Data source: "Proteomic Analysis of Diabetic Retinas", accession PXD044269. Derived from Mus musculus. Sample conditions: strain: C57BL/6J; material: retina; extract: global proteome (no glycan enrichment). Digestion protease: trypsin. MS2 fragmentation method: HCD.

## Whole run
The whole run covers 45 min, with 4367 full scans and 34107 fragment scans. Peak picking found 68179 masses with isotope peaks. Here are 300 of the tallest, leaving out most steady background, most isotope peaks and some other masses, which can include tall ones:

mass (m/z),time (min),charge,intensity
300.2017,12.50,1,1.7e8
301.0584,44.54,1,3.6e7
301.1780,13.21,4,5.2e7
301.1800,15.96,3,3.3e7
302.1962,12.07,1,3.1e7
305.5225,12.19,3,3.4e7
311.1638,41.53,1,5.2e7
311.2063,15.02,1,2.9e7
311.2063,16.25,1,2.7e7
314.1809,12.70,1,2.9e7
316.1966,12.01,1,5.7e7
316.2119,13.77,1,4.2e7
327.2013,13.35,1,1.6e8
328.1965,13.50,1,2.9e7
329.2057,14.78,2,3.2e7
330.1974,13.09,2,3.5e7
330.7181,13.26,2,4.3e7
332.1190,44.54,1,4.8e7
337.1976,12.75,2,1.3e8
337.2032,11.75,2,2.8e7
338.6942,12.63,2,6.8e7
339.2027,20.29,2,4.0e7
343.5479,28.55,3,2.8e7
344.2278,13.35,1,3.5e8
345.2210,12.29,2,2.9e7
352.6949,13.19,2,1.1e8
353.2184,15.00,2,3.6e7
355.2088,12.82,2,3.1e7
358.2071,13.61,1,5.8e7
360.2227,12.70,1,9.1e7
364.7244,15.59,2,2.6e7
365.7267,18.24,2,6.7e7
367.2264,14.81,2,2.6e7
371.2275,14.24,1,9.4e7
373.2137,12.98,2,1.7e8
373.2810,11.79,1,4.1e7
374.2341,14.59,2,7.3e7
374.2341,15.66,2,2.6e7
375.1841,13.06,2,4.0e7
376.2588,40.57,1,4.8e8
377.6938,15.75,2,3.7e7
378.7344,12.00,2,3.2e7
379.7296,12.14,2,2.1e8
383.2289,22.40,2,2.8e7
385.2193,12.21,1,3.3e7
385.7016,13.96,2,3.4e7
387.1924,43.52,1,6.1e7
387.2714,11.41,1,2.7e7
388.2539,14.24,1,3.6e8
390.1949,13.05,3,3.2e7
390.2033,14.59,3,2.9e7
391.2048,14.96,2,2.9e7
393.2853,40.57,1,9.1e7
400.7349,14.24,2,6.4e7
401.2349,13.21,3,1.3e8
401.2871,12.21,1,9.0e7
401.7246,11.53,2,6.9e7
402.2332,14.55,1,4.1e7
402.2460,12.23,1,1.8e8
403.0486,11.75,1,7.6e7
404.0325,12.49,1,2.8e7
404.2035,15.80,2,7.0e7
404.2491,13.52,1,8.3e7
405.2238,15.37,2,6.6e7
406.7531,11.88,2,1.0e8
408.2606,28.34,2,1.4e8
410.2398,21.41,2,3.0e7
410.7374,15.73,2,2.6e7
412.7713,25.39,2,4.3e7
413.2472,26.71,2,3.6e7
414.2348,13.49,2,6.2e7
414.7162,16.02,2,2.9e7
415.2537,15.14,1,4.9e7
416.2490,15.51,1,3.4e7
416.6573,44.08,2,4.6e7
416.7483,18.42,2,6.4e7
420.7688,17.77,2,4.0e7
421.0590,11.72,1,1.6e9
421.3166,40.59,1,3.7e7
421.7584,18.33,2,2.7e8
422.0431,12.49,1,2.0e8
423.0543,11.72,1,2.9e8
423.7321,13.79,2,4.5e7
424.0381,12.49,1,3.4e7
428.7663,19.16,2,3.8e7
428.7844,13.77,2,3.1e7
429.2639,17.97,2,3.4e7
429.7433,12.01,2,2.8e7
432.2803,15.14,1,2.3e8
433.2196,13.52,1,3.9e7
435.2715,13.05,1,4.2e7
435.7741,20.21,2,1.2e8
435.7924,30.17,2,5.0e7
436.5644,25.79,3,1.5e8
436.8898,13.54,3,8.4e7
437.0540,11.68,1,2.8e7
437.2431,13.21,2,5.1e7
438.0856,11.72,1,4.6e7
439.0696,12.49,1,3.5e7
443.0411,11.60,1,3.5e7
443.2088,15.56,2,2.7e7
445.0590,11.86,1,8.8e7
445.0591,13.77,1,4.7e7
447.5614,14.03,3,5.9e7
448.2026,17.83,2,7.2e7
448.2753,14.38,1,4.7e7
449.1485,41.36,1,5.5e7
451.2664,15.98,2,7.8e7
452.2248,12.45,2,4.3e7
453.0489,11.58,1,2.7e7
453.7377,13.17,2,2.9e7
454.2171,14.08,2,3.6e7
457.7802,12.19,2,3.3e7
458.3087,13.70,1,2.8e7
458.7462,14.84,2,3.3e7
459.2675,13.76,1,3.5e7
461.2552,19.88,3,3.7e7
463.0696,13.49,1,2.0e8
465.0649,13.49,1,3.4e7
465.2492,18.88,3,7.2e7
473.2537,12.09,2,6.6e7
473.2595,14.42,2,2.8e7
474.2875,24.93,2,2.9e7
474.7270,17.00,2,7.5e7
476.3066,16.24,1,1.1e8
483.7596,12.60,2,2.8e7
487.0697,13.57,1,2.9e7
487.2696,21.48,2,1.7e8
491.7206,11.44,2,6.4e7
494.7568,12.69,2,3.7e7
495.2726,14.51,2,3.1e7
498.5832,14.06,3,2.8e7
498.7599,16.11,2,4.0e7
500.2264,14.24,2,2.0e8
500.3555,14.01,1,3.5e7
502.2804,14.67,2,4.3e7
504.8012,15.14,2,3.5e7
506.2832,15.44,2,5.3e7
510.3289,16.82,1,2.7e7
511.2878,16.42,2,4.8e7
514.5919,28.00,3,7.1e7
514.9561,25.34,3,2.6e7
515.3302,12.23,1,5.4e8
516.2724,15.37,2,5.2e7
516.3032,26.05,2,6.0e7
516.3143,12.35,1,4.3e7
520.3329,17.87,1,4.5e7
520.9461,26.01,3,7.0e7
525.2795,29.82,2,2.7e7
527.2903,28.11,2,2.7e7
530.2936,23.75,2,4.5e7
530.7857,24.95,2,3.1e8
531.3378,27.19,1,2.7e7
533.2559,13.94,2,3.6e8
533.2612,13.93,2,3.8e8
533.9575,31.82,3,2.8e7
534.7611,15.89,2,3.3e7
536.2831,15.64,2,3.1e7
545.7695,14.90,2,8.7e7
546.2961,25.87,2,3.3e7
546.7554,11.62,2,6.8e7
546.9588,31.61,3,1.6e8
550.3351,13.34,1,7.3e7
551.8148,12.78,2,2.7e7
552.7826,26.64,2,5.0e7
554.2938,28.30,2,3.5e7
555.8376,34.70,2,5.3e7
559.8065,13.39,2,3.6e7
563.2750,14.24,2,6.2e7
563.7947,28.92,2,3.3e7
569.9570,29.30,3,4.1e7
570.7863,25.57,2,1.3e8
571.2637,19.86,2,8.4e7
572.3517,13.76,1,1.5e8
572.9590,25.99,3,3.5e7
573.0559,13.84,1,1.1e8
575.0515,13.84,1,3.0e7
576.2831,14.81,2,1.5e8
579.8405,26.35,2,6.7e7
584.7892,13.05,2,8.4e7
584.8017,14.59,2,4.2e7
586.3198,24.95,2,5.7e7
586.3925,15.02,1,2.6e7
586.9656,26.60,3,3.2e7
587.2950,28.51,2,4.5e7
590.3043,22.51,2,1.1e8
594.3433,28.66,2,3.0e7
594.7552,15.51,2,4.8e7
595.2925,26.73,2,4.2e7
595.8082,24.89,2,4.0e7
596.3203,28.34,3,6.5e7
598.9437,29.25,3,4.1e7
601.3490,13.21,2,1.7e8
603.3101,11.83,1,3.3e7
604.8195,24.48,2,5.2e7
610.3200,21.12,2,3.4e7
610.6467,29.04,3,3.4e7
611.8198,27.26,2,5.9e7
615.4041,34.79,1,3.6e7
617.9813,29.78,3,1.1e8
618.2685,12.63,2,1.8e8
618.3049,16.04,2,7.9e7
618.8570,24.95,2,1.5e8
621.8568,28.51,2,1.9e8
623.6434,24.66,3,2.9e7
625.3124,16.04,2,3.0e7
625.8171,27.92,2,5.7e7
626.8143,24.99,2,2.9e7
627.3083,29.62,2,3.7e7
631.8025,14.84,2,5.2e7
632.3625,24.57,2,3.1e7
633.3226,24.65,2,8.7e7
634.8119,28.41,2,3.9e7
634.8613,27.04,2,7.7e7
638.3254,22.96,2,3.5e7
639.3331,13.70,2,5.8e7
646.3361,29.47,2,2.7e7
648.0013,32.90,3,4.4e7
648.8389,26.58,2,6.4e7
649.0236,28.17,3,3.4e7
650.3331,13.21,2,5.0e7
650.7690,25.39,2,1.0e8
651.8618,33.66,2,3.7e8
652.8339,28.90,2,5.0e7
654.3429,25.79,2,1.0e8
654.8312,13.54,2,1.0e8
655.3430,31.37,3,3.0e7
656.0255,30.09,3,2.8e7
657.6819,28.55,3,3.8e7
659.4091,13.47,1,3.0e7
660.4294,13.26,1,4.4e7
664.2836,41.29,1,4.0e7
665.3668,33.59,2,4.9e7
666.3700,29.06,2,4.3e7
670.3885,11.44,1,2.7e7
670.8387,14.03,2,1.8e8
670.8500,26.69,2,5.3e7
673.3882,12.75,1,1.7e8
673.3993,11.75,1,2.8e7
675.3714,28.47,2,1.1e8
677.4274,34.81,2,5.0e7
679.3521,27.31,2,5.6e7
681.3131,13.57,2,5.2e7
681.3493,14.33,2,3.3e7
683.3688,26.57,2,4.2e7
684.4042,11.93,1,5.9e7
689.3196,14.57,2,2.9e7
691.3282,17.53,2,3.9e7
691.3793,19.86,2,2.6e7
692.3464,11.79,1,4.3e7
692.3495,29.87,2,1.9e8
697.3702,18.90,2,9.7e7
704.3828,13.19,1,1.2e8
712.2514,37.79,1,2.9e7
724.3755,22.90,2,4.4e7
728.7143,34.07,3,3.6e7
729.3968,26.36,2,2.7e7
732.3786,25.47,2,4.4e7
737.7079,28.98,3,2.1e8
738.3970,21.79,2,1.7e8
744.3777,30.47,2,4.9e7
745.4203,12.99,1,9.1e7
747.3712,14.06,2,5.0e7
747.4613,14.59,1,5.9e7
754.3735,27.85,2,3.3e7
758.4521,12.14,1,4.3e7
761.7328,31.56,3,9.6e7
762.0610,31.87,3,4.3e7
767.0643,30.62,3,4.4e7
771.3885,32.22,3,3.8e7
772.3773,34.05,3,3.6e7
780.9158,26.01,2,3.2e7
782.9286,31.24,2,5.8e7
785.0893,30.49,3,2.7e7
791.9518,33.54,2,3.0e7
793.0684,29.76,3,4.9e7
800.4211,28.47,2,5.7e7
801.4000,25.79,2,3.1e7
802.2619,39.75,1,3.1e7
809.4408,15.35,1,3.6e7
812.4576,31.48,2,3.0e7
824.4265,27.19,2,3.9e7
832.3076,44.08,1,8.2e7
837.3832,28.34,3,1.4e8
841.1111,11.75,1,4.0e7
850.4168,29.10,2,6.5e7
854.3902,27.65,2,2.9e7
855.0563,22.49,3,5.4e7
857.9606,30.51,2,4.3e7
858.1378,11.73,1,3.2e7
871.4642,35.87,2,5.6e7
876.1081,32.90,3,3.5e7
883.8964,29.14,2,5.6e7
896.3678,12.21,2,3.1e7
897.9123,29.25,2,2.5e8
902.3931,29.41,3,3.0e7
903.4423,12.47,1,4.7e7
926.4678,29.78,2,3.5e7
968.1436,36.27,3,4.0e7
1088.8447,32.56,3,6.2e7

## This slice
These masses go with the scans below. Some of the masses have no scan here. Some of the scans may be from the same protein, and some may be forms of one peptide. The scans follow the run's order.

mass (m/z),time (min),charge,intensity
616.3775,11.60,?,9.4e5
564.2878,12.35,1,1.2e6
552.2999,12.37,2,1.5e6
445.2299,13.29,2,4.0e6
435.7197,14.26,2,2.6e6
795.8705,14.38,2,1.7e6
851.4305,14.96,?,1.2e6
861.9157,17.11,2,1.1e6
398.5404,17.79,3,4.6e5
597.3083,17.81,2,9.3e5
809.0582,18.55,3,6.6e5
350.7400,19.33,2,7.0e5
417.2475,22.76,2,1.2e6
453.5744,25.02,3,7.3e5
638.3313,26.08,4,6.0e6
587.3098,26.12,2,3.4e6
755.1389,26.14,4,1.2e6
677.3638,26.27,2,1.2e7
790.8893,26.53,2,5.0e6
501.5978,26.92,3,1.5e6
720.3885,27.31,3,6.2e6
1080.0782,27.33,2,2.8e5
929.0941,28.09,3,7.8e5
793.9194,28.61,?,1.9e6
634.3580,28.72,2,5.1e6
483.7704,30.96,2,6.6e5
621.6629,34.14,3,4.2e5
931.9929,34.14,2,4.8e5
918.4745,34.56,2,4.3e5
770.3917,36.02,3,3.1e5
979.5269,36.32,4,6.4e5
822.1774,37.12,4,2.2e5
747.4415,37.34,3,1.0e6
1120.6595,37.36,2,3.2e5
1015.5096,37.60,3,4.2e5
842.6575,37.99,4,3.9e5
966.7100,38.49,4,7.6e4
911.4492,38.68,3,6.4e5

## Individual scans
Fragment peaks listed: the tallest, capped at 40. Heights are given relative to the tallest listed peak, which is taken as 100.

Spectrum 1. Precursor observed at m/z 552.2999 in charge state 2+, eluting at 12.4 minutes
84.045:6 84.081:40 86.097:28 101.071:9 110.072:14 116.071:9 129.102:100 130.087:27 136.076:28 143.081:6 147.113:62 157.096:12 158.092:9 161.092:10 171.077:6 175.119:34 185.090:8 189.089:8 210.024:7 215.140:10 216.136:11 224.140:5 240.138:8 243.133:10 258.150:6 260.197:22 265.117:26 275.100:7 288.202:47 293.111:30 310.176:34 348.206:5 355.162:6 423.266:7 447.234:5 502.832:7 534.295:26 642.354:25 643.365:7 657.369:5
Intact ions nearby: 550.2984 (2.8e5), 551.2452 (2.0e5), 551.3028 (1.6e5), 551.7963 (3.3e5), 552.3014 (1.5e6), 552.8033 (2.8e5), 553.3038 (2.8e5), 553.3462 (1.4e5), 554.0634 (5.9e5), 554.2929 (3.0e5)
Peak annotations: y1 +K 147.11, b2 +SP 185.09, y1-H2O 129.10, y1-NH3 130.09, a2 157.10, imm(E-H2O) 84.05, imm(K-NH3) 84.08
Sequences that fit:
* SPSKVEVTEK [60%]
* something unlisted [40%]
From: Phospholipid transfer protein C2CD2L (C2cd2l, Q80X80), if the peptide is right

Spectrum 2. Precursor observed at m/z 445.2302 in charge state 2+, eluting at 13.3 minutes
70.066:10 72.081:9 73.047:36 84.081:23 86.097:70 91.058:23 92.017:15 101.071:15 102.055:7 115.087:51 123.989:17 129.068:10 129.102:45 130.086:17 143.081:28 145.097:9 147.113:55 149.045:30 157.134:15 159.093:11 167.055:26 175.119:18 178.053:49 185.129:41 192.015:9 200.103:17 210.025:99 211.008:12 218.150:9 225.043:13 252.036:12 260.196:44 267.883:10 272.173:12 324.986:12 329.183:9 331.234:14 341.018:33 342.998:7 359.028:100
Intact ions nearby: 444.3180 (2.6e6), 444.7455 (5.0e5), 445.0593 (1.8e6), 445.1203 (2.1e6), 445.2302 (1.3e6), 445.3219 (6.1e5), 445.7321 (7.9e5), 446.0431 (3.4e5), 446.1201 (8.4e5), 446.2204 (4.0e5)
Peak annotations: y1 +K 147.11, y2 +A 218.15, b2 +AA 143.08, b3 +G 200.10, y1-H2O 129.10, y1-NH3 130.09, y3-NH3 329.18, a2 115.09, imm(K-NH3) 84.08, imm(Q) 101.07, imm(W) 159.09
Sequences that fit:
* AAGASWQAK [99%]
From: Retinal-specific phospholipid-transporting ATPase ABCA4 (Abca4, O35600)

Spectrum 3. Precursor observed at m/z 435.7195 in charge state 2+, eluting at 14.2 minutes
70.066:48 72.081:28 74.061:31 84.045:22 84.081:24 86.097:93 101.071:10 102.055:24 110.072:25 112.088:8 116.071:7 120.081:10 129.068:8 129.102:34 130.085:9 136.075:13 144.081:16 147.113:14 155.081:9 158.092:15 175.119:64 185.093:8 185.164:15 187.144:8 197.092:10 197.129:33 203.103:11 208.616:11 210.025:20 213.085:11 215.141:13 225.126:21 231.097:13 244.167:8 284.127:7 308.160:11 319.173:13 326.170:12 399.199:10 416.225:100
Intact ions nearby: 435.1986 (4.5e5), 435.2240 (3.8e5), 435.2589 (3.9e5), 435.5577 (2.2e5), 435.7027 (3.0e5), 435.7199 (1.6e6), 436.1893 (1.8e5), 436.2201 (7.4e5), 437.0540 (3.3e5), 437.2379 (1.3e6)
Peak annotations: y1 +R 175.12, y3 +SG 319.17, y4 +P 416.23, y4^2+ 208.62, b2 +(-17.03)-QL 225.13, b3 +T 326.17, y1-NH3 158.09, y4-NH3 399.20, b3-H2O 308.16, a1 84.05, a2 197.13, internal PS 185.09, internal TE-CO 203.10, internal TE-H2O 213.09, internal TE 231.10, imm(P) 70.07, imm(T) 74.06, imm(L/I) 86.10, imm(Q) 101.07, imm(E) 102.06, imm(R-NH3) 112.09
Sequences that fit:
* (-17.03)-QLTEPSGR [99%]
From: Phospholipid transfer protein C2CD2L (C2cd2l, Q80X80)

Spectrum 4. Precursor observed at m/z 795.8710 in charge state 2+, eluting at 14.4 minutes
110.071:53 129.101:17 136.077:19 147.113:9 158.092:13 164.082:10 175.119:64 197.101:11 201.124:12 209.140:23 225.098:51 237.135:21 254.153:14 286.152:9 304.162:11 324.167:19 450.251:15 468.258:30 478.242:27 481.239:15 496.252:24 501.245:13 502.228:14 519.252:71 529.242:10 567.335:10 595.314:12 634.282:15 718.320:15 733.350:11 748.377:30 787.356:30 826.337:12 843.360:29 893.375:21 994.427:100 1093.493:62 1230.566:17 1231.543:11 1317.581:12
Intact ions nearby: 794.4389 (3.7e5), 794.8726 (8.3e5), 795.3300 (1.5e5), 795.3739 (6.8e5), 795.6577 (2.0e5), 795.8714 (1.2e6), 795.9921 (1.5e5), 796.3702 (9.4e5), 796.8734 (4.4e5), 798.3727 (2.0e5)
Peak annotations: y1 +R 175.12, y7 748.38, b4 529.24, b7 +AQD 843.36, y1-NH3 158.09, y2-NH3 286.15, b7-NH3 826.34, a4 501.25, parent-NH3^2+ 787.36
Sequences that fit:
* RNEEAQDLSGGMQR [60%]
* something unlisted [40%]
From: Retinal-specific phospholipid-transporting ATPase ABCA4 (Abca4, O35600), if the peptide is right

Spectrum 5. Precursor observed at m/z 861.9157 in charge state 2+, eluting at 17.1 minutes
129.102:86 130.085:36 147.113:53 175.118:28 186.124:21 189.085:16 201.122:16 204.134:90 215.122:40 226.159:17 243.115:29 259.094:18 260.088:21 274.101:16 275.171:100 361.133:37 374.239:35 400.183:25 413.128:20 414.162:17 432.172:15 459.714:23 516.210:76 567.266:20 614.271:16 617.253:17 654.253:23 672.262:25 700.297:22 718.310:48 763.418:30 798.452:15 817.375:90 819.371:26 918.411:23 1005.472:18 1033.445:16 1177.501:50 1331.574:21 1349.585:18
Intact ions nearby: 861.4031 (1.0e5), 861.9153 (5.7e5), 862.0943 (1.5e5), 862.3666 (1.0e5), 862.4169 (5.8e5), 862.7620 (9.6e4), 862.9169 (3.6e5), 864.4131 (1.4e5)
Peak annotations: y1 +K 147.11, y2 +G 204.13, y3 +A 275.17, y4 +V 374.24, b5 516.21, b6 +T 617.25, b7 +T 718.31, b8 +V 817.38, b12 1177.50, b14 +AT 1349.59, y1-H2O 129.10, y1-NH3 130.09, y2-H2O 186.12, b2-H2O 243.12, b7-H2O 700.30, b14-H2O 1331.57, internal TS 189.09, internal TV 201.12, internal SGD 260.09, internal TSGD 361.13
Sequences that fit:
* M(+15.99)LTGD(-18.01)TTVTSGDATVAGK [35%]
* M(+15.99)LT(-18.01)GDTTVTSGDATVAGK [25%]
* M(+15.99)LTGDT(-18.01)TVTSGDATVAGK [5%]
* M(+15.99)LTGDTT(-18.01)VTSGDATVAGK [5%]
* something unlisted [30%]
The fragments leave the site open.
From: Retinal-specific phospholipid-transporting ATPase ABCA4 (Abca4, O35600), if the peptide is right

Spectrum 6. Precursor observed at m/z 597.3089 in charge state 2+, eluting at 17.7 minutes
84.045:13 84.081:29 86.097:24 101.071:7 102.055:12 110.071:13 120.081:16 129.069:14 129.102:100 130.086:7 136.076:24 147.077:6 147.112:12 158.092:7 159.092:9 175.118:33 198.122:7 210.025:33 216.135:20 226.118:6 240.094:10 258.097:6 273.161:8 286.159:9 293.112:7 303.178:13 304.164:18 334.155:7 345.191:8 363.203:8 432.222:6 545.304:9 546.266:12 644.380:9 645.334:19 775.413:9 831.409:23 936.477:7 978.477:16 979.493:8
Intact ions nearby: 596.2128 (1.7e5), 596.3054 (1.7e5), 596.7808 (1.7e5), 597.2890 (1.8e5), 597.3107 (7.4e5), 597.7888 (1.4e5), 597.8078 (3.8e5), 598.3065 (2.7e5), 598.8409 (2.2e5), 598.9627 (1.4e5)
Peak annotations: y1 +R 175.12, y2 +Q 303.18, y3 +E 432.22, y4 +N 546.27, y5 +V 645.33, y6 +W 831.41, y7 +F 978.48, b2 +SK 216.14, b3 +F 363.20, y1-NH3 158.09, b2-H2O 198.12, b3-H2O 345.19, imm(E-H2O) 84.05, imm(K-NH3) 84.08, imm(Q) 101.07, imm(E) 102.06, imm(F) 120.08, imm(W) 159.09
Sequences that fit:
* SKFWVNEQR [99%]
From: Retinal-specific phospholipid-transporting ATPase ABCA4 (Abca4, O35600)

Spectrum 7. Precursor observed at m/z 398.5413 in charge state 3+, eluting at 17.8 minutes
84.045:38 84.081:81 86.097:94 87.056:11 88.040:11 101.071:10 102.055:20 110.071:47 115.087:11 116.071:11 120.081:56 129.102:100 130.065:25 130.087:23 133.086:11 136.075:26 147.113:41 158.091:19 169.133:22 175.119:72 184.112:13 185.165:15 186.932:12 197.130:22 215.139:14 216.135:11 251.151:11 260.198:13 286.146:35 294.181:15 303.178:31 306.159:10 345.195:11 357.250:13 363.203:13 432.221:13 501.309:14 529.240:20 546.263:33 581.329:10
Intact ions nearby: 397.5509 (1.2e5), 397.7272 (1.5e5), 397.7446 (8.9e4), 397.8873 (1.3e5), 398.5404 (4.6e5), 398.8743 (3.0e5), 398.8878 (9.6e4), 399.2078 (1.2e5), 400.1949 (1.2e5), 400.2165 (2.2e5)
The same neutral mass as scan 6, in a different charge state and at about the same time. Shared peaks include that scan's b2, b3, y1, y2, y3 and y4.
Peak annotations: y1 +R 175.12, y2 +Q 303.18, y3 +E 432.22, y4 +N 546.26, b2 +SK 216.14, b3 +F 363.20, y1-NH3 158.09, y4-NH3 529.24, b3-H2O 345.20, imm(E-H2O) 84.05, imm(K-NH3) 84.08, imm(N) 87.06, imm(Q) 101.07, imm(E) 102.06, imm(F) 120.08
Sequences that fit:
* SKFWVNEQR [99%]
From: Retinal-specific phospholipid-transporting ATPase ABCA4 (Abca4, O35600)

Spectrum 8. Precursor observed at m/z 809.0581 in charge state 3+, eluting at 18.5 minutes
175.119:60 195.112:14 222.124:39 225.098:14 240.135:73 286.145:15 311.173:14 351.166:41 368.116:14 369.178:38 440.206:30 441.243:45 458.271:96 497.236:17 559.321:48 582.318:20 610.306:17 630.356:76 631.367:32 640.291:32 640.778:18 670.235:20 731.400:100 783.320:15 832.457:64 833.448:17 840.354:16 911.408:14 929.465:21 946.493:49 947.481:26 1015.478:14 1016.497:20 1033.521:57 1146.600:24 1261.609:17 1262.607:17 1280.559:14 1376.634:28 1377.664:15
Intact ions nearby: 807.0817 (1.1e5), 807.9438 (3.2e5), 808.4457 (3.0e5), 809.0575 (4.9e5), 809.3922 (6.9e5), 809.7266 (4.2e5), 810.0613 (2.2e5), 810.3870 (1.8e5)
Peak annotations: y1 +R 175.12, y4 +PSV 458.27, y5 +T 559.32, y6 +A 630.36, y7 +T 731.40, y8 +T 832.46, y9 +N 946.49, y10 +S 1033.52, y11 +L 1146.60, b2 +(-17.03)-QK 240.14, b3 +E 369.18, b4 +A 440.21, b5 +G 497.24, b12^2+ 640.29, y4-NH3 441.24, y9-NH3 929.47, y10-NH3 1016.50, b2-H2O 222.12, b3-H2O 351.17, internal SH 225.10
Sequences that fit:
* (-17.03)-QKEAGLSQSHDDLSNTTATPSVR [99%]
From: Phospholipid transfer protein C2CD2L (C2cd2l, Q80X80)

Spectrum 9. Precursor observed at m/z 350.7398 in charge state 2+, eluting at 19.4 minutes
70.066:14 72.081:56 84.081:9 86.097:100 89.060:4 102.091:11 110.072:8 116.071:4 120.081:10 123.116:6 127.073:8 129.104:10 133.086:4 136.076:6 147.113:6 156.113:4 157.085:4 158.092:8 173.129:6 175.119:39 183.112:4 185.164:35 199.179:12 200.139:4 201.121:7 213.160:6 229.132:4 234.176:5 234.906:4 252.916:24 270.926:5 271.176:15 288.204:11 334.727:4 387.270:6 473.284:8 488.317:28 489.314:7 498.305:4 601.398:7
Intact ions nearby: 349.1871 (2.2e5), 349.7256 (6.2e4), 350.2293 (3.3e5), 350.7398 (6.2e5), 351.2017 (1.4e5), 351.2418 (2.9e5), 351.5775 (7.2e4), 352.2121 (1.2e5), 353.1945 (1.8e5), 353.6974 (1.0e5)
Peak annotations: y1 +K 147.11, y1-H2O 129.10, imm(K-NH3) 84.08, imm(L/I) 86.10
Sequences that fit:
* KGLAALK [60%]
* something unlisted [40%]
From: Trifunctional purine biosynthetic protein adenosine-3 (Gart, Q64737), if the peptide is right

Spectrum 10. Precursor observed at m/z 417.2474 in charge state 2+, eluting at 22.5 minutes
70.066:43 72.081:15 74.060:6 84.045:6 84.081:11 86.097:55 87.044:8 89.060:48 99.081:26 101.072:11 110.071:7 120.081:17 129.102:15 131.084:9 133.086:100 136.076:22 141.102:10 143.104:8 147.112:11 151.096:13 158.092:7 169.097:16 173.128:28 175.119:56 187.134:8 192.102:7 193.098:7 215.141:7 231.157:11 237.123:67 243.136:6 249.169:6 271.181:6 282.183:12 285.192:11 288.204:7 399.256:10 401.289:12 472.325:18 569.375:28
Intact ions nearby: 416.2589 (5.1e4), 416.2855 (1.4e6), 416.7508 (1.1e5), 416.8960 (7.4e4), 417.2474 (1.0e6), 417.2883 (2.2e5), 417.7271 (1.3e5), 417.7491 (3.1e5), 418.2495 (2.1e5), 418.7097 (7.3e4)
Peak annotations: y1 +R 175.12, y2 +I 288.20, y3 +L 401.29, y4 +A 472.33, y5 +P 569.38, y5^2+ 285.19, y1-NH3 158.09, a1 74.06, a2 237.12, internal PA-CO 141.10, internal PA 169.10, internal PAL 282.18, imm(P) 70.07, imm(L/I) 86.10, imm(Y) 136.08
Sequences that fit:
* TYPALIR [99%]
From: Retinal-specific phospholipid-transporting ATPase ABCA4 (Abca4, O35600)

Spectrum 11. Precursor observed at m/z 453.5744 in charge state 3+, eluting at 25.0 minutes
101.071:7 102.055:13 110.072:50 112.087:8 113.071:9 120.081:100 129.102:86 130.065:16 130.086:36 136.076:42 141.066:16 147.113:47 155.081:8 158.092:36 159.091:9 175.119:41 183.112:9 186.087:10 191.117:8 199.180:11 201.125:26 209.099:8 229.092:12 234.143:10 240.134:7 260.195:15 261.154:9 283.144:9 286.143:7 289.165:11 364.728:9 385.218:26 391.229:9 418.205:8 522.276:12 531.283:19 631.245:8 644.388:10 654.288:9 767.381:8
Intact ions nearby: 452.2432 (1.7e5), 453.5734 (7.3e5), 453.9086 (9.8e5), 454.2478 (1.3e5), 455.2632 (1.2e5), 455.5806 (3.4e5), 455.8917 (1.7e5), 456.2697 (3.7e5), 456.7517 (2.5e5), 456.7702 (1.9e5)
Peak annotations: y1 +K 147.11, y2 +L 260.20, y6 644.39, y7^2+ +H 391.23, b2 +NA 186.09, y1-H2O 129.10, y1-NH3 130.09, a2 158.09, imm(E) 102.06, imm(H) 110.07, imm(F) 120.08
Sequences that fit:
* NAFGSTHAEALLK [90%]
From: Neurobeachin (Nbea, Q9EPN1)

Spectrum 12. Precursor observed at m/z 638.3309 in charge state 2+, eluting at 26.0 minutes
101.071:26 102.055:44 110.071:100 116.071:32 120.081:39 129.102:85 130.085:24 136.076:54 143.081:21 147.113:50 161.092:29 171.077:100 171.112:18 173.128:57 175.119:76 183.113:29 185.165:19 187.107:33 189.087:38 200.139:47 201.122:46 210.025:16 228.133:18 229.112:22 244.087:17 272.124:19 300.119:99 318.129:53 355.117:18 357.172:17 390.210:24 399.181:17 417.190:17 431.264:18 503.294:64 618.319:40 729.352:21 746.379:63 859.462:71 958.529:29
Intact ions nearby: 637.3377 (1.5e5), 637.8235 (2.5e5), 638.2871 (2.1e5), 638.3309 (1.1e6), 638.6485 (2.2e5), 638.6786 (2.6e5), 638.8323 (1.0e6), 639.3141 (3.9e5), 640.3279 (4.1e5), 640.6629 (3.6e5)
Peak annotations: y1 +R 175.12, y3 +TN 390.21, y4 +L 503.29, y5 +D 618.32, y6 +Q 746.38, y7 +L 859.46, y8 +V 958.53, b2 +ST 189.09, b3 +E 318.13, y6-NH3 729.35, b2-H2O 171.08, b3-H2O 300.12, a2 161.09, imm(Q) 101.07, imm(E) 102.06
Sequences that fit:
* STEVLQDLTNR [99%]
From: Retinal-specific phospholipid-transporting ATPase ABCA4 (Abca4, O35600)

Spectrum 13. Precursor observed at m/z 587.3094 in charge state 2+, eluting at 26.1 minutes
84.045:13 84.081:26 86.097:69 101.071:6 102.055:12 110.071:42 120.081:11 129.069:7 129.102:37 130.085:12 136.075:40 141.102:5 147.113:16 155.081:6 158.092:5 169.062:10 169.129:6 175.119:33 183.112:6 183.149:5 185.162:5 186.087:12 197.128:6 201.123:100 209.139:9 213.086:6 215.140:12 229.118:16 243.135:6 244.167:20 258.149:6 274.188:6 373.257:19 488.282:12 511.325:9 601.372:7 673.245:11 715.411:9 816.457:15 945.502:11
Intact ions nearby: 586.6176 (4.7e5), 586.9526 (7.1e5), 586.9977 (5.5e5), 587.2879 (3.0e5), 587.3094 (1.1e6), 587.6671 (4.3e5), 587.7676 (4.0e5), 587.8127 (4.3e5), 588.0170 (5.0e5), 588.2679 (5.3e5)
Peak annotations: y1 +R 175.12, y2 +V 274.19, y3 +V 373.26, y4 +D 488.28, y5 +L 601.37, y6 +N 715.41, y7 +T 816.46, y8 +E 945.50, b2 +DI 229.12, y1-NH3 158.09, a2 201.12, internal IE-CO 215.14, internal IE 243.14, imm(E-H2O) 84.05, imm(L/I) 86.10, imm(E) 102.06
Sequences that fit:
* DIETNLDVVR [99%]
From: Retinal-specific phospholipid-transporting ATPase ABCA4 (Abca4, O35600)

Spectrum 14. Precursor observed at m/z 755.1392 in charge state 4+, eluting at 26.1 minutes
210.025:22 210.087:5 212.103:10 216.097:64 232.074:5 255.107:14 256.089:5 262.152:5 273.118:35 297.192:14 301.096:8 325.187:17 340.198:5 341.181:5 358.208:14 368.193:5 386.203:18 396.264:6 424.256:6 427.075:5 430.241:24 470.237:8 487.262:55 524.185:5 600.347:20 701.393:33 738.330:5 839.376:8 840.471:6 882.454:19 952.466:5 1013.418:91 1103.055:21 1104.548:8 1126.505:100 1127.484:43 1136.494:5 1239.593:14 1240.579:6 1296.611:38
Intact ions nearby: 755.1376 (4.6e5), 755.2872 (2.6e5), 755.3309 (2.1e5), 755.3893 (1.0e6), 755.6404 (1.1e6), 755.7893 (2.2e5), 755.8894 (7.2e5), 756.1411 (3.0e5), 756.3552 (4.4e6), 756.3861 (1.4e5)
Peak annotations: y16^2+ 882.45, y20^2+ 1103.06, b2 +AC(+57.02) 232.07, b12 1126.51, b3-H2O 301.10
Sequences that fit:
* AC(+57.02)SAPGGLVPSEKPPTMSQAQPSIPRPTR [60%]
* something unlisted [40%]
From: Phospholipid transfer protein C2CD2L (C2cd2l, Q80X80), if the peptide is right

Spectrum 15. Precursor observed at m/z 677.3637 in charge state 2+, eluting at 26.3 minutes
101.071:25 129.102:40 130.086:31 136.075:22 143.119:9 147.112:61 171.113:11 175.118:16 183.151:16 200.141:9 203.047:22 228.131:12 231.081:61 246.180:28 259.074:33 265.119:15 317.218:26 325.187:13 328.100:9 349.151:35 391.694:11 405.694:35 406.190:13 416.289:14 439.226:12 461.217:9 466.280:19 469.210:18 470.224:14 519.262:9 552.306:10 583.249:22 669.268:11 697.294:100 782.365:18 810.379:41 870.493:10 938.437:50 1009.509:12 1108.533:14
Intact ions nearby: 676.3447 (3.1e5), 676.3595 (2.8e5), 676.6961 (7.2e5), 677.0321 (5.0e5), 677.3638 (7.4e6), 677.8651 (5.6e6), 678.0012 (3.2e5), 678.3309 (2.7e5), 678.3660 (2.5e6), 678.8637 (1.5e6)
Peak annotations: y1 +K 147.11, y2 +V 246.18, y3 +A 317.22, y4 +V 416.29, b2 +M(+15.99)E(-18.01) 259.07, b4 +PL 469.21, b5 +N 583.25, b6 +N 697.29, b7 +L 810.38, b8 +Q 938.44, b10 +VA 1108.53, y1-H2O 129.10, y1-NH3 130.09, a2 231.08, internal VA-CO 143.12, internal VA 171.11, internal PLN 325.19, internal PLNN 439.23, imm(Q) 101.07
Sequences that fit:
* M(+15.99)E(-18.01)PLNNLQVAVK [90%]
From: AP-2 complex subunit beta (Ap2b1, Q9DBG3) (or a close relative)

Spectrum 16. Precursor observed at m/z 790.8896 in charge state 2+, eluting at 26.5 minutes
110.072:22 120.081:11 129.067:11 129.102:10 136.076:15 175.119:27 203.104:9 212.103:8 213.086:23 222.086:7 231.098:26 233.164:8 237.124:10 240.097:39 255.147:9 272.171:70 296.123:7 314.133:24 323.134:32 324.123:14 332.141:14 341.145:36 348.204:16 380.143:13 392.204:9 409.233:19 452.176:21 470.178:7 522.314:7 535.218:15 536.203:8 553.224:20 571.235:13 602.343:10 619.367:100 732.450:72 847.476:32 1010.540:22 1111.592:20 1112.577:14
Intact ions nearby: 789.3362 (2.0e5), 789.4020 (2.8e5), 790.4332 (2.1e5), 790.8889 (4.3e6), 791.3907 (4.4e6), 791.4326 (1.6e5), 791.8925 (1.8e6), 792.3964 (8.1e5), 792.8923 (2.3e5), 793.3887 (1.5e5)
Peak annotations: y1 +R 175.12, y2 +P 272.17, y3 +H 409.23, y4 +L 522.31, y5 +P 619.37, y6 +L 732.45, y7 +D 847.48, y8 +Y 1010.54, y9 +T 1111.59, b2 +(-17.03)-QQ 240.10, b3 +T 341.15, b5 +ET 571.24, y2-NH3 255.15, y3-NH3 392.20, y5-NH3 602.34, b2-H2O 222.09, b3-H2O 323.13, b4-H2O 452.18, b5-H2O 553.22, a2 212.10, internal TE-CO 203.10, internal TE-H2O 213.09, internal TE 231.10, internal PLH 348.20, internal TYD 380.14, imm(H) 110.07, imm(Y) 136.08
Sequences that fit:
* (-17.03)-QQTETYDLPLHPR [99%]
From: Retinal-specific phospholipid-transporting ATPase ABCA4 (Abca4, O35600)

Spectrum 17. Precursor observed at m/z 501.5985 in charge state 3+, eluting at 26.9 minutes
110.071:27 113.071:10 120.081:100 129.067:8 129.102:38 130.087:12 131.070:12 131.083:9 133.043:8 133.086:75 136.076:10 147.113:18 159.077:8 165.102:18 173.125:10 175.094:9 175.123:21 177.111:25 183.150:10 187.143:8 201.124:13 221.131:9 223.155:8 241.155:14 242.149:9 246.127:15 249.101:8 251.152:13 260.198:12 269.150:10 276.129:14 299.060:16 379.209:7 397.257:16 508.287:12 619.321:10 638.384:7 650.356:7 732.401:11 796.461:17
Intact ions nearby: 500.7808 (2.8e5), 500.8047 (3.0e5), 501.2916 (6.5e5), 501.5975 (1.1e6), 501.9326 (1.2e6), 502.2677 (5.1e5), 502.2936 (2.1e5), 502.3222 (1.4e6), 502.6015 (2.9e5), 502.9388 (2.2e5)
Peak annotations: y1 +K 147.11, y2 +L 260.20, y3 +H 397.26, b2 +GT 159.08, y1-H2O 129.10, y1-NH3 130.09, y4-NH3 508.29, a2 131.08, internal IQH 379.21, imm(H) 110.07, imm(F) 120.08, imm(C(cam)) 133.04
Sequences that fit:
* GTFQC(+57.02)LGTIQHLK [90%]
From: Retinal-specific phospholipid-transporting ATPase ABCA4 (Abca4, O35600)

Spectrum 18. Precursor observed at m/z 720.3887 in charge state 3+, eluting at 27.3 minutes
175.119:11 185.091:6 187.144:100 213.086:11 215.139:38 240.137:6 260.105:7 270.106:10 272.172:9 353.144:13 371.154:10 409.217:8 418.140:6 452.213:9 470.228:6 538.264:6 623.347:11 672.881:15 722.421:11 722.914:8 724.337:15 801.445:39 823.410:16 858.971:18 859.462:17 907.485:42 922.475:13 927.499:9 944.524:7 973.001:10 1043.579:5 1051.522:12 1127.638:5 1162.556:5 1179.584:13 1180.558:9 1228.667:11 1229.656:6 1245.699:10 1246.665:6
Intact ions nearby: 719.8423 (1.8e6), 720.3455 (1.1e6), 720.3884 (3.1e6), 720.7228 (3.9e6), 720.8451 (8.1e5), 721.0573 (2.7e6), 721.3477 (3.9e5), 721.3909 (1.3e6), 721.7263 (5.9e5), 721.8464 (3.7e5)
Peak annotations: y1 +R 175.12, y2 +P 272.17, y8 944.52, y9 +V 1043.58, y11 +TT 1245.70, y11^2+ 623.35, y12^2+ +V 672.88, y13^2+ +V 722.42, y15^2+ +GT 801.45, y16^2+ +D 858.97, y17^2+ +P 907.49, y18^2+ +M 973.00, b2 +TI 215.14, y8-NH3 927.50, y10-NH3 1127.64, y11-NH3 1228.67, a2 187.14, internal PD-CO 185.09, internal PD 213.09, internal PDG 270.11, internal PDGT 371.15
Sequences that fit:
* TIMPDGTVVTTVTTVQSRPR [99%]
From: Phospholipid transfer protein C2CD2L (C2cd2l, Q80X80)
Another precursor seems to contribute: VC(+57.02)QEVVWEAYR [z=2] - b2 260.11, y3 409.22, y4 538.26, y5 724.34, y6 823.41, y7 922.48, y8 1051.52

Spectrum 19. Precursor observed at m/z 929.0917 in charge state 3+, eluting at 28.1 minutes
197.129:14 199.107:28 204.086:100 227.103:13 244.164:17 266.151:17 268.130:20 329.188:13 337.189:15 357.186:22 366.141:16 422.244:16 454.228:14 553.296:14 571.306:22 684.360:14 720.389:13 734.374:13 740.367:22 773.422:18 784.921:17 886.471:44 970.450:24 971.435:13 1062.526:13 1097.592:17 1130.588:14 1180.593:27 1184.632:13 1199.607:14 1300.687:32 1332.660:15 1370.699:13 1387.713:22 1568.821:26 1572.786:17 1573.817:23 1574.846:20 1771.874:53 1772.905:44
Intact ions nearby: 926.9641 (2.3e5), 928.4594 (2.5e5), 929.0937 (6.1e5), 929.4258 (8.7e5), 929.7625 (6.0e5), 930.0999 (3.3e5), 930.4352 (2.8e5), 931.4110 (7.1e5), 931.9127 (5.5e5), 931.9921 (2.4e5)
Peak annotations: y3 +FQK 422.24, y6 +THL 773.42, y9 +PNI 1097.59, y10 +S 1184.63, b2 +TP 199.11, b3-H2O 268.13, b5-H2O 454.23, b11-NH3 1130.59, HexNAc oxonium 204.09, HexHexNAc oxonium 366.14, Y0^2+ 784.92, Y1^2+ 886.47, Y0 1568.82
Sequences that fit:
* TPSVSPN(+1216.42)ITHLFQK [90%]
From: Retinal-specific phospholipid-transporting ATPase ABCA4 (Abca4, O35600)

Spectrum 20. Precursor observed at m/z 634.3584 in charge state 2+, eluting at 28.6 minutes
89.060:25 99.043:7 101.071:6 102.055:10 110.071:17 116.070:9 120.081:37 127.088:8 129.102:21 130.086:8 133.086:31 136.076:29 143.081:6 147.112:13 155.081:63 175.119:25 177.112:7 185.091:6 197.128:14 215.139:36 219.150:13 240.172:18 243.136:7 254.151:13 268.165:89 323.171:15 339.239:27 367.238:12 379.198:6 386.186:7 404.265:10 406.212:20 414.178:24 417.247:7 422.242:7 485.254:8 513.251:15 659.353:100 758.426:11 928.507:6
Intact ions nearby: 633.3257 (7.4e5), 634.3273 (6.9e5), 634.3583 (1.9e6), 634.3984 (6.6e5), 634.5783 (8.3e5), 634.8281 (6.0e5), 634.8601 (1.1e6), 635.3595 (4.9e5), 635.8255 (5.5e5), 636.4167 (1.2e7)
Peak annotations: y1 +K 147.11, y3 +C(+57.02)V 406.21, y6 +PGV 659.35, y7 +V 758.43, b2 +EL 243.14, y1-H2O 129.10, y1-NH3 130.09, b4-H2O 379.20, a1 102.06, a2 215.14, internal VPG 254.15, internal LPG 268.17, internal PGVC(+57.02) 414.18, internal PGVC(+57.02)V 513.25
Sequences that fit:
* ELPGLVPGVC(+57.02)VK [90%]
From: Retinal-specific phospholipid-transporting ATPase ABCA4 (Abca4, O35600)

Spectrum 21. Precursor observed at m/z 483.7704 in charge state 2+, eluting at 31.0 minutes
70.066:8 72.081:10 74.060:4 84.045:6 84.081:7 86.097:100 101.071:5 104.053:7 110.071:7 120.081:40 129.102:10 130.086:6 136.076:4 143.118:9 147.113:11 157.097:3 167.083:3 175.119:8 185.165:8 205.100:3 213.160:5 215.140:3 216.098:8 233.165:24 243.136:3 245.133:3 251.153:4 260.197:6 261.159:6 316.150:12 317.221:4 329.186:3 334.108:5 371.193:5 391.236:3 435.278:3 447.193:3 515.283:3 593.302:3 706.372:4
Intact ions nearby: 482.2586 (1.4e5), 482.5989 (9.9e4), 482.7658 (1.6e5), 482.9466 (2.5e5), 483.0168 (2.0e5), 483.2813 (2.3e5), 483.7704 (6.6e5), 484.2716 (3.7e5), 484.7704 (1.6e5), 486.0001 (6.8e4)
Peak annotations: y1 +K 147.11, y2 +I 260.20, y3 +M 391.24, y5 +SD 593.30, y6 +L 706.37, b2 +LF 261.16, y1-H2O 129.10, y1-NH3 130.09, a2 233.17, internal MI 245.13, internal LSD 316.15, internal SDM 334.11, internal LSDM 447.19, imm(K-NH3) 84.08, imm(L/I) 86.10, imm(M) 104.05, imm(F) 120.08
Sequences that fit:
* LFLSDMIK [99%]
From: Neurobeachin (Nbea, Q9EPN1)

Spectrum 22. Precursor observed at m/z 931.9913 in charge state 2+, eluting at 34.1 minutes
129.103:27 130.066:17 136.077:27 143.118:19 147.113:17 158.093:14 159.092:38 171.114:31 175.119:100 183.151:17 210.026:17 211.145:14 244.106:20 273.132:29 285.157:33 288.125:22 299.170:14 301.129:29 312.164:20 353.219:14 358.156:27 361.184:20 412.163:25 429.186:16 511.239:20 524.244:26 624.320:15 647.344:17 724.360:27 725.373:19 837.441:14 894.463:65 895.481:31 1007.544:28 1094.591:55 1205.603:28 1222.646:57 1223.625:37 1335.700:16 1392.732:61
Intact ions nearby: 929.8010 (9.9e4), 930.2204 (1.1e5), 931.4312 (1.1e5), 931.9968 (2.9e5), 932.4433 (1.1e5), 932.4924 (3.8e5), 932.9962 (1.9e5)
Peak annotations: y1 +R 175.12, y3 +AD 361.18, y4 +Y 524.24, y6 +SL 724.36, y7 +L 837.44, y8 +G 894.46, y9 +L 1007.54, y10 +S 1094.59, y11 +Q 1222.65, y13 +GI 1392.73, b2 +VA 171.11, b3 +N 285.16, y1-NH3 158.09, y11-NH3 1205.60, b5-NH3 511.24, b6-NH3 624.32, a2 143.12, internal WG 244.11, internal NW-CO 273.13, internal GIQ 299.17, internal NW 301.13, internal ANWG 429.19, imm(Y) 136.08, imm(W) 159.09
Sequences that fit:
* VANWGIQSLGLSLYADR [99%]
From: Retinal-specific phospholipid-transporting ATPase ABCA4 (Abca4, O35600)

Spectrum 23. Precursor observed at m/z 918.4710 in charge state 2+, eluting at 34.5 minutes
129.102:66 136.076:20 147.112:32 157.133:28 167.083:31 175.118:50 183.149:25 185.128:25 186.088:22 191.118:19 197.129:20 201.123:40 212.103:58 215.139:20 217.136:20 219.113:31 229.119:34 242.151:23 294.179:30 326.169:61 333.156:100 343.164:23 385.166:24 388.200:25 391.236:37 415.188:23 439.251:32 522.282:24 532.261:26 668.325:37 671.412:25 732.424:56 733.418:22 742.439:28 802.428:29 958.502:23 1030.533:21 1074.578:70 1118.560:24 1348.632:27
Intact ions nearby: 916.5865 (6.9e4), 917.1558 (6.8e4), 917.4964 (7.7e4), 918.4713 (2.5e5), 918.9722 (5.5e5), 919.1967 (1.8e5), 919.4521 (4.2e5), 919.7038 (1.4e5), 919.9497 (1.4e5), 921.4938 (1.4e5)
Peak annotations: y1 +K 147.11, y2 +F 294.18, y4 +DL 522.28, y6 +PL 732.42, y10 1074.58, b2 +FA 219.11, b3 +N 333.16, y1-H2O 129.10, a2 191.12, internal PLD 326.17, internal PLDL 439.25
Sequences that fit:
* FANMLGQPGSTPLDLFK [90%]
From: Pre-mRNA-processing factor 40 homolog B (Prpf40b, Q80W14)

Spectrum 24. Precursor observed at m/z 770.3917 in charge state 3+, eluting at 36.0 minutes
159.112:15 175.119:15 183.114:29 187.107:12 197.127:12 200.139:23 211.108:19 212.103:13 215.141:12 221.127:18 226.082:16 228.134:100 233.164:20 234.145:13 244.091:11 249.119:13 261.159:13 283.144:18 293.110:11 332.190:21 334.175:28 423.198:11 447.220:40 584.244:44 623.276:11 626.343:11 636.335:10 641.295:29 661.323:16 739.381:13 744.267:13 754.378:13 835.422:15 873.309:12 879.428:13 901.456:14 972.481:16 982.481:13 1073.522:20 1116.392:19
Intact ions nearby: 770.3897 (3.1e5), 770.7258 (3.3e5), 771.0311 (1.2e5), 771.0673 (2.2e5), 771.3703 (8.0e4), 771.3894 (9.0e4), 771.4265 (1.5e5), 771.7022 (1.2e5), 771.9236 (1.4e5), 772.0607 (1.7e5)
Peak annotations: y4 332.19, y5 +N(+0.98) 447.22, y7 +GH 641.30, y8 +L 754.38, y9 +F 901.46, y10 +A 972.48, y11 +T 1073.52, b2 +LN 228.13, y2-NH3 187.11, b2-NH3 211.11, a2 200.14, internal TF-CO 221.13, internal EN-H2O 226.08, internal FL-CO 233.16, internal EN 244.09, internal TF 249.12, internal FL 261.16, internal YE 293.11, internal LGHN(+0.98) 423.20
Sequences that fit:
* LNITFYENQITAFLGHN(+0.98)GAGK [85%]
* something unlisted [15%]
From: Retinal-specific phospholipid-transporting ATPase ABCA4 (Abca4, O35600)

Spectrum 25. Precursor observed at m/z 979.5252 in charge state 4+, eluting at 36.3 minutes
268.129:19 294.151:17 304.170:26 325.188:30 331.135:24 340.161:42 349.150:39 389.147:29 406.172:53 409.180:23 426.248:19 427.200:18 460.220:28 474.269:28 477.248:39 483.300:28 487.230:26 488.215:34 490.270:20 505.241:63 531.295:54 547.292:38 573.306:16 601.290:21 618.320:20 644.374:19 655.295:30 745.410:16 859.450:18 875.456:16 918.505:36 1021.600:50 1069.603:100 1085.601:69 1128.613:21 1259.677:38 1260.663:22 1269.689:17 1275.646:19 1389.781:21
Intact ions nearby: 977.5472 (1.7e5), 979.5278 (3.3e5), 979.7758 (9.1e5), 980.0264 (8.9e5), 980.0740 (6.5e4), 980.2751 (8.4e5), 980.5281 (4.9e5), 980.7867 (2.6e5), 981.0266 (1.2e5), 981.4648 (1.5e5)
Peak annotations: y2 +M(+15.99)K 294.15, y4 +PV 490.27, y5 +G 547.29, y10 1085.60, b3 +NSF 349.15, b4 +G 406.17, b5 +V 505.24, b6 +I 618.32, y10-CH4SO 1021.60, b4-NH3 389.15, b5-H2O 487.23, b5-NH3 488.22, a5 477.25, internal PLN 325.19, internal PNQ 340.16
Sequences that fit:
* NSFGVIPSTPLAIHTPLMPNQSIDVSLPLNTLGPVM(+15.99)K [80%]
* NSFGVIPSTPLAIHTPLM(+15.99)PNQSIDVSLPLNTLGPVMK [10%]
The fragments leave the site open.
From: AP-2 complex subunit beta (Ap2b1, Q9DBG3)

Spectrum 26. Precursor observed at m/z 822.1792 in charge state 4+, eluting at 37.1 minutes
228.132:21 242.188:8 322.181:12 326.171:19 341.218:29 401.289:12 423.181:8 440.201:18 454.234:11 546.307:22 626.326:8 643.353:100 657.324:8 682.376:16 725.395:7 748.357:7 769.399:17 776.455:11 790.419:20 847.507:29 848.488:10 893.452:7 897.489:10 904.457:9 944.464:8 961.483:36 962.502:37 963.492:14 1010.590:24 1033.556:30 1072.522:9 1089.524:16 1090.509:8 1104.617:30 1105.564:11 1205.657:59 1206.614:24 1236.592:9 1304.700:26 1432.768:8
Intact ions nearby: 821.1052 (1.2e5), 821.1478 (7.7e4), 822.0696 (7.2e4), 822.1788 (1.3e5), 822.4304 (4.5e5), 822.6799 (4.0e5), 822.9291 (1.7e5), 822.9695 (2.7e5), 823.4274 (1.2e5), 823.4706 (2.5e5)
Peak annotations: y5 546.31, y6 +P 643.35, y6^2+ 322.18, y7 +F 790.42, y8 +N 904.46, y9 +G 961.48, y10 +Q 1089.52, y11 +F 1236.59, b2 +IK 242.19, b8 897.49, b9 +L 1010.59, b13^2+ 725.40, y6-NH3 626.33, y9-NH3 944.46, y10-NH3 1072.52, b11-NH3 1205.66, b13-NH3 1432.77, internal LN 228.13, internal LPD 326.17, internal PKDDLL 682.38
Sequences that fit:
* IKSPKDDLLPDLNPVEQFFQGNFPGSVQR [90%]
From: Retinal-specific phospholipid-transporting ATPase ABCA4 (Abca4, O35600)

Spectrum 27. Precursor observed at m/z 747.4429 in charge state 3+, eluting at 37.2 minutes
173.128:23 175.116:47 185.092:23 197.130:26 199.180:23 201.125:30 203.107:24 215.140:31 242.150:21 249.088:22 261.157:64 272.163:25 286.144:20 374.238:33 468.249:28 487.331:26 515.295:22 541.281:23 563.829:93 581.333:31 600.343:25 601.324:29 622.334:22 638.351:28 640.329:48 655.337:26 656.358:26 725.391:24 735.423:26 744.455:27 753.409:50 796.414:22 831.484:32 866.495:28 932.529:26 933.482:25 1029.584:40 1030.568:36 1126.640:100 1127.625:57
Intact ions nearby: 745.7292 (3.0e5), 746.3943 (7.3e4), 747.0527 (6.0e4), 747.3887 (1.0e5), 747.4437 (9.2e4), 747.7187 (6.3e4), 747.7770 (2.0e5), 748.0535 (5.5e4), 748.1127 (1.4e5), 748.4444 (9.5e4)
Peak annotations: y3 +GGK 261.16, y4 +I 374.24, y5 +L 487.33, y8 +GTV 744.46, y10 +TS 932.53, y11 +P 1029.58, y11^2+ 515.30, y12 +P 1126.64, y12^2+ 563.83, b2 +TT 203.11, b8 831.48, b2-H2O 185.09, b3-H2O 286.14
Sequences that fit:
* TTTLSILTGLLPPTSGTVLIGGK [90%]
From: Retinal-specific phospholipid-transporting ATPase ABCA4 (Abca4, O35600)

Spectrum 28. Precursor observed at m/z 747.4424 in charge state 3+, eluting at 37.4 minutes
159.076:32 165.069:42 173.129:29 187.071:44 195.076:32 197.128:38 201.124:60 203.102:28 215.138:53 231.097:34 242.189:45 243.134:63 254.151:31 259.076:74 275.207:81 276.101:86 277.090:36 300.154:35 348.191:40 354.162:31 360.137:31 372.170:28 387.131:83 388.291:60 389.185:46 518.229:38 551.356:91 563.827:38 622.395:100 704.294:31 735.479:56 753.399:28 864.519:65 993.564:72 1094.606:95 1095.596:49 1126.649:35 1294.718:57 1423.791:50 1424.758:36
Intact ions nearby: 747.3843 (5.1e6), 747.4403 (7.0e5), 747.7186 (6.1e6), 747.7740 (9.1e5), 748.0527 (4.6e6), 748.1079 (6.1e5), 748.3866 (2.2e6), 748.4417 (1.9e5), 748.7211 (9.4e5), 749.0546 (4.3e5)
The same precursor as scan 27 and at about the same time. The peaks in common include that scan's b2, y12 and y12^2+.
Peak annotations: y12 1126.65, y12^2+ 563.83, b2 +TT 203.10
Sequences that fit:
* TTTLSILTGLLPPTSGTVLIGGK [60%]
* something unlisted [40%]
From: Retinal-specific phospholipid-transporting ATPase ABCA4 (Abca4, O35600), if the peptide is right
Another precursor seems to contribute: ADLEM(+15.99)QIESLTEELAYLKK [z=3] - b2 187.07, y2 275.21, b3 300.15, y3 388.29, y4 551.36, y5 622.40, b6 704.29, y6 735.48, y7 864.52, y8 993.56, y9 1094.61, y11 1294.72

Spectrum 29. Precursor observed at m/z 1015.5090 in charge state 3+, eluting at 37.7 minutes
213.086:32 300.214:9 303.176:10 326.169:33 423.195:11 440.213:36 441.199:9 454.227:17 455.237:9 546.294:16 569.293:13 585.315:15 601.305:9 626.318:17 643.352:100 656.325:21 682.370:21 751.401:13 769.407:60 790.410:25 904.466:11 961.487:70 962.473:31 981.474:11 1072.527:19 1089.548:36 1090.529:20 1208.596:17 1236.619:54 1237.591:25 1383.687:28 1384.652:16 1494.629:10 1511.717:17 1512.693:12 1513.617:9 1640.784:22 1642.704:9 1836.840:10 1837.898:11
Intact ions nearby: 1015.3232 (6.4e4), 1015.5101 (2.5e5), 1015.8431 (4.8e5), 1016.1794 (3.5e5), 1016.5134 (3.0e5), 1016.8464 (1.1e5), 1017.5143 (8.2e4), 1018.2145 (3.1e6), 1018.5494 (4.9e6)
Relative to scan 26, this peptide measures about 241.18 Da lighter. The peaks in common include scan 26's y5, y6, y7, y8, y9, y10 and y11. Moved by the same mass: scan 26's b9 to 769.41 (b7 here).
Peak annotations: y2 +QR 303.18, y5 +GSV 546.29, y6 +P 643.35, y7 +F 790.41, y8 +N 904.47, y9 +G 961.49, y10 +Q 1089.55, y11 +F 1236.62, y12 +F 1383.69, y13 +Q 1511.72, y14 +E 1640.78, b6 656.33, b7 +L 769.41, b9 +PD 981.47, b11 +LN 1208.60, y6-NH3 626.32, y10-NH3 1072.53, b7-H2O 751.40, internal PD 213.09, internal LPD 326.17, internal PDLN 440.21, internal PVEQ 454.23, internal PKDDL 569.29
Sequences that fit:
* SPKDDLLPDLNPVEQFFQGNFPGSVQR [99%]
From: Retinal-specific phospholipid-transporting ATPase ABCA4 (Abca4, O35600)

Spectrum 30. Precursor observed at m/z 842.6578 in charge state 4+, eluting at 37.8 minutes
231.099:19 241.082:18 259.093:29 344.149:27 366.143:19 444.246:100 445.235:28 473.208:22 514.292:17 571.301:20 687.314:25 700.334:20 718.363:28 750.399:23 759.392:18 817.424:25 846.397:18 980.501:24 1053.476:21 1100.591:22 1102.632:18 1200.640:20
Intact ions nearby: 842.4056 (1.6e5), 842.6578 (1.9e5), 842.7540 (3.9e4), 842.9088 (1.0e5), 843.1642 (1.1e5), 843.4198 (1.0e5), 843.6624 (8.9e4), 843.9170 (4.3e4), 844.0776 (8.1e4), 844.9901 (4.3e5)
Peak annotations: y4 444.25, y7 +HHV 817.42, y8 +Y 980.50, b3 +VDE 344.15, b6 +ITE 687.31
Sequences that fit:
* VDEITEEQVLDGDVQELM(+15.99)DLVYHHVPEAK with an M+1 precursor [60%]
* something unlisted [40%]
From: Retinal-specific phospholipid-transporting ATPase ABCA4 (Abca4, O35600), if the peptide is right

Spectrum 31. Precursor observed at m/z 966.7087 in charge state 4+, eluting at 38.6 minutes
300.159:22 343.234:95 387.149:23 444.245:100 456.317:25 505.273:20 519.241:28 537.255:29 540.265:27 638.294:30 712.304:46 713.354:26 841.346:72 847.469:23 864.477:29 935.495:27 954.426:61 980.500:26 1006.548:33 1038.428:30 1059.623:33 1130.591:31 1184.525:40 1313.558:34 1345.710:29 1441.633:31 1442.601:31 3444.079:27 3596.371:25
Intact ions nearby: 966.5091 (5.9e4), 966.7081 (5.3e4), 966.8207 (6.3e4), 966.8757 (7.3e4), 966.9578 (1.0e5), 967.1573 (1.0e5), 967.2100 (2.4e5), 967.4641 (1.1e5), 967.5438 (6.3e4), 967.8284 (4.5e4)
Peak annotations: y4 444.25, y8 980.50, b6 712.30, b7 +E 841.35, b8 +I 954.43, b10 +TE 1184.53, b11 +E 1313.56, b12 +Q 1441.63, b9-H2O^2+ 519.24, internal EEQ 387.15, internal VYHH 537.26
Sequences that fit:
* C(+39.99)PTRVDEITEEQVLDGDVQELM(+15.99)DLVYHHVPEAK [35%]
* something unlisted [65%]
From: Retinal-specific phospholipid-transporting ATPase ABCA4 (Abca4, O35600), if the peptide is right

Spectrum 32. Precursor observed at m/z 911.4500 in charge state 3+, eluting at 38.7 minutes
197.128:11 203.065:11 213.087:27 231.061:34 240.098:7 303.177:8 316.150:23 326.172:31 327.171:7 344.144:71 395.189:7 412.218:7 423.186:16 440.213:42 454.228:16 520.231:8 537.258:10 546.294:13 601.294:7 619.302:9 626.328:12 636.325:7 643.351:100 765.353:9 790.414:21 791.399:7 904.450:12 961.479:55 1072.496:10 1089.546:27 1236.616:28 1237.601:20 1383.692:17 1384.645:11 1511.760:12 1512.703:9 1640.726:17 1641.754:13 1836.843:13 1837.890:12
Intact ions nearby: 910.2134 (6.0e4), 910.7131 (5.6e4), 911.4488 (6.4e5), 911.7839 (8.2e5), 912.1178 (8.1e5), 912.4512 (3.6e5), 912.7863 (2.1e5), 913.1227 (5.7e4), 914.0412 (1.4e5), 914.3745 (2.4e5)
Relative to scan 29, the neutral mass is about 312.18 Da lighter. The peaks in common include scan 29's y5, y6, y7, y8, y9, y10, y11 and y12. Moved by the same mass: scan 29's b6 to 344.14 (b3 here).
Peak annotations: y2 +QR 303.18, y5 +GSV 546.29, y6 +P 643.35, y7 +F 790.41, y8 +N 904.45, y9 +G 961.48, y10 +Q 1089.55, y11 +F 1236.62, y12 +F 1383.69, y13 +Q 1511.76, b2 +DD 231.06, b3 +L 344.14, y6-NH3 626.33, y10-NH3 1072.50, a2 203.07, a3 316.15, internal PV 197.13, internal PD 213.09, internal LPD 326.17, internal PDLN 440.21, internal PVEQ 454.23, internal PVEQF 601.29
Sequences that fit:
* DDLLPDLNPVEQFFQGNFPGSVQR [99%]
From: Retinal-specific phospholipid-transporting ATPase ABCA4 (Abca4, O35600)

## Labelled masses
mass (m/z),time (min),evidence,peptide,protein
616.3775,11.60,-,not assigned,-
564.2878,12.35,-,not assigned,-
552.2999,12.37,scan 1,SPSKVEVTEK (uncertain),"C2cd2l, if the peptide is right"
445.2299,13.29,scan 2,AAGASWQAK,Abca4
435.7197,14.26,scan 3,(-17.03)-QLTEPSGR,C2cd2l
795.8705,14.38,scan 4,RNEEAQDLSGGMQR (uncertain),"Abca4, if the peptide is right"
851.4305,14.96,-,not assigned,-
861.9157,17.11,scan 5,M(+15.99)LTGD(-18.01)TTVTSGDATVAGK (only a guess),"Abca4, if the peptide is right"
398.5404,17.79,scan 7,SKFWVNEQR,Abca4
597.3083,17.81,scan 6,SKFWVNEQR,Abca4
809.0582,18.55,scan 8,(-17.03)-QKEAGLSQSHDDLSNTTATPSVR,C2cd2l
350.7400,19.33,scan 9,KGLAALK (uncertain),"Gart, if the peptide is right"
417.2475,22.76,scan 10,TYPALIR,Abca4
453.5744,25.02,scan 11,NAFGSTHAEALLK,Nbea
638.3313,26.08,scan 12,STEVLQDLTNR,Abca4
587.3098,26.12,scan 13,DIETNLDVVR,Abca4
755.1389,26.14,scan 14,AC(+57.02)SAPGGLVPSEKPPTMSQAQPSIPRPTR (uncertain),"C2cd2l, if the peptide is right"
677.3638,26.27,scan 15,M(+15.99)E(-18.01)PLNNLQVAVK,Ap2b1 (or a close relative)
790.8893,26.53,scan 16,(-17.03)-QQTETYDLPLHPR,Abca4
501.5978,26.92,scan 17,GTFQC(+57.02)LGTIQHLK,Abca4
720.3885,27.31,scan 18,TIMPDGTVVTTVTTVQSRPR,C2cd2l
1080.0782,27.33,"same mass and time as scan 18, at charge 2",TIMPDGTVVTTVTTVQSRPR,C2cd2l
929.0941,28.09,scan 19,TPSVSPN(+1216.42)ITHLFQK,Abca4
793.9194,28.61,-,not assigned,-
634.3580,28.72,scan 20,ELPGLVPGVC(+57.02)VK,Abca4
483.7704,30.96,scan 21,LFLSDMIK,Nbea
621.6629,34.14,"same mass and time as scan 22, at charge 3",VANWGIQSLGLSLYADR,Abca4
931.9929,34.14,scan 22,VANWGIQSLGLSLYADR,Abca4
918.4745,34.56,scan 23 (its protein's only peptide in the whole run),FANMLGQPGSTPLDLFK,Prpf40b (rests on one peptide)
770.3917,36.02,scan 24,LNITFYENQITAFLGHN(+0.98)GAGK,Abca4
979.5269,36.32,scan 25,NSFGVIPSTPLAIHTPLMPNQSIDVSLPLNTLGPVM(+15.99)K (site uncertain),Ap2b1
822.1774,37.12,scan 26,IKSPKDDLLPDLNPVEQFFQGNFPGSVQR,Abca4
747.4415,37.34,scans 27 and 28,TTTLSILTGLLPPTSGTVLIGGK,Abca4
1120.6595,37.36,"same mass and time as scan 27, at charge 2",TTTLSILTGLLPPTSGTVLIGGK,Abca4
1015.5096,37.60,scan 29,SPKDDLLPDLNPVEQFFQGNFPGSVQR,Abca4
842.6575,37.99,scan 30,VDEITEEQVLDGDVQELM(+15.99)DLVYHHVPEAK with an M+1 precursor (uncertain),"Abca4, if the peptide is right"
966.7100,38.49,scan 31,C(+39.99)PTRVDEITEEQVLDGDVQELM(+15.99)DLVYHHVPEAK (only a guess),"Abca4, if the peptide is right"
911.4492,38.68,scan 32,DDLLPDLNPVEQFFQGNFPGSVQR,Abca4

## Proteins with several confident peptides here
- Scans 2, 6, 7, 10, 12, 13, 16, 17, 19, 20, 22, 24, 26, 27, 29 and 32: 15 peptides of Retinal-specific phospholipid-transporting ATPase ABCA4 (Abca4, O35600). These scans cover residues 921-932, 949-1002, 1462-1475, 1517-1527, 1536-1542, 1547-1555, 2049-2065, 2145-2157, 2170-2198 and 2250-2271 of its 2310 residues. Scans 4, 5, 28, 30 and 31 may belong here too.
- Scans 3, 8 and 18: 3 peptides of Phospholipid transfer protein C2CD2L (C2cd2l, Q80X80). These scans cover residues 438-457, 515-522 and 654-676 of its 706 residues. Scans 1 and 14 may belong here too.
- Scans 11 and 21: 2 peptides of Neurobeachin (Nbea, Q9EPN1). These scans cover residues 857-864 and 2074-2086 of its 2936 residues.
- Scans 15 and 25: 2 peptides of AP-2 complex subunit beta (Ap2b1, Q9DBG3). These scans cover residues 760-808 of its 937 residues. 1 of the peptides could also come from a close relative.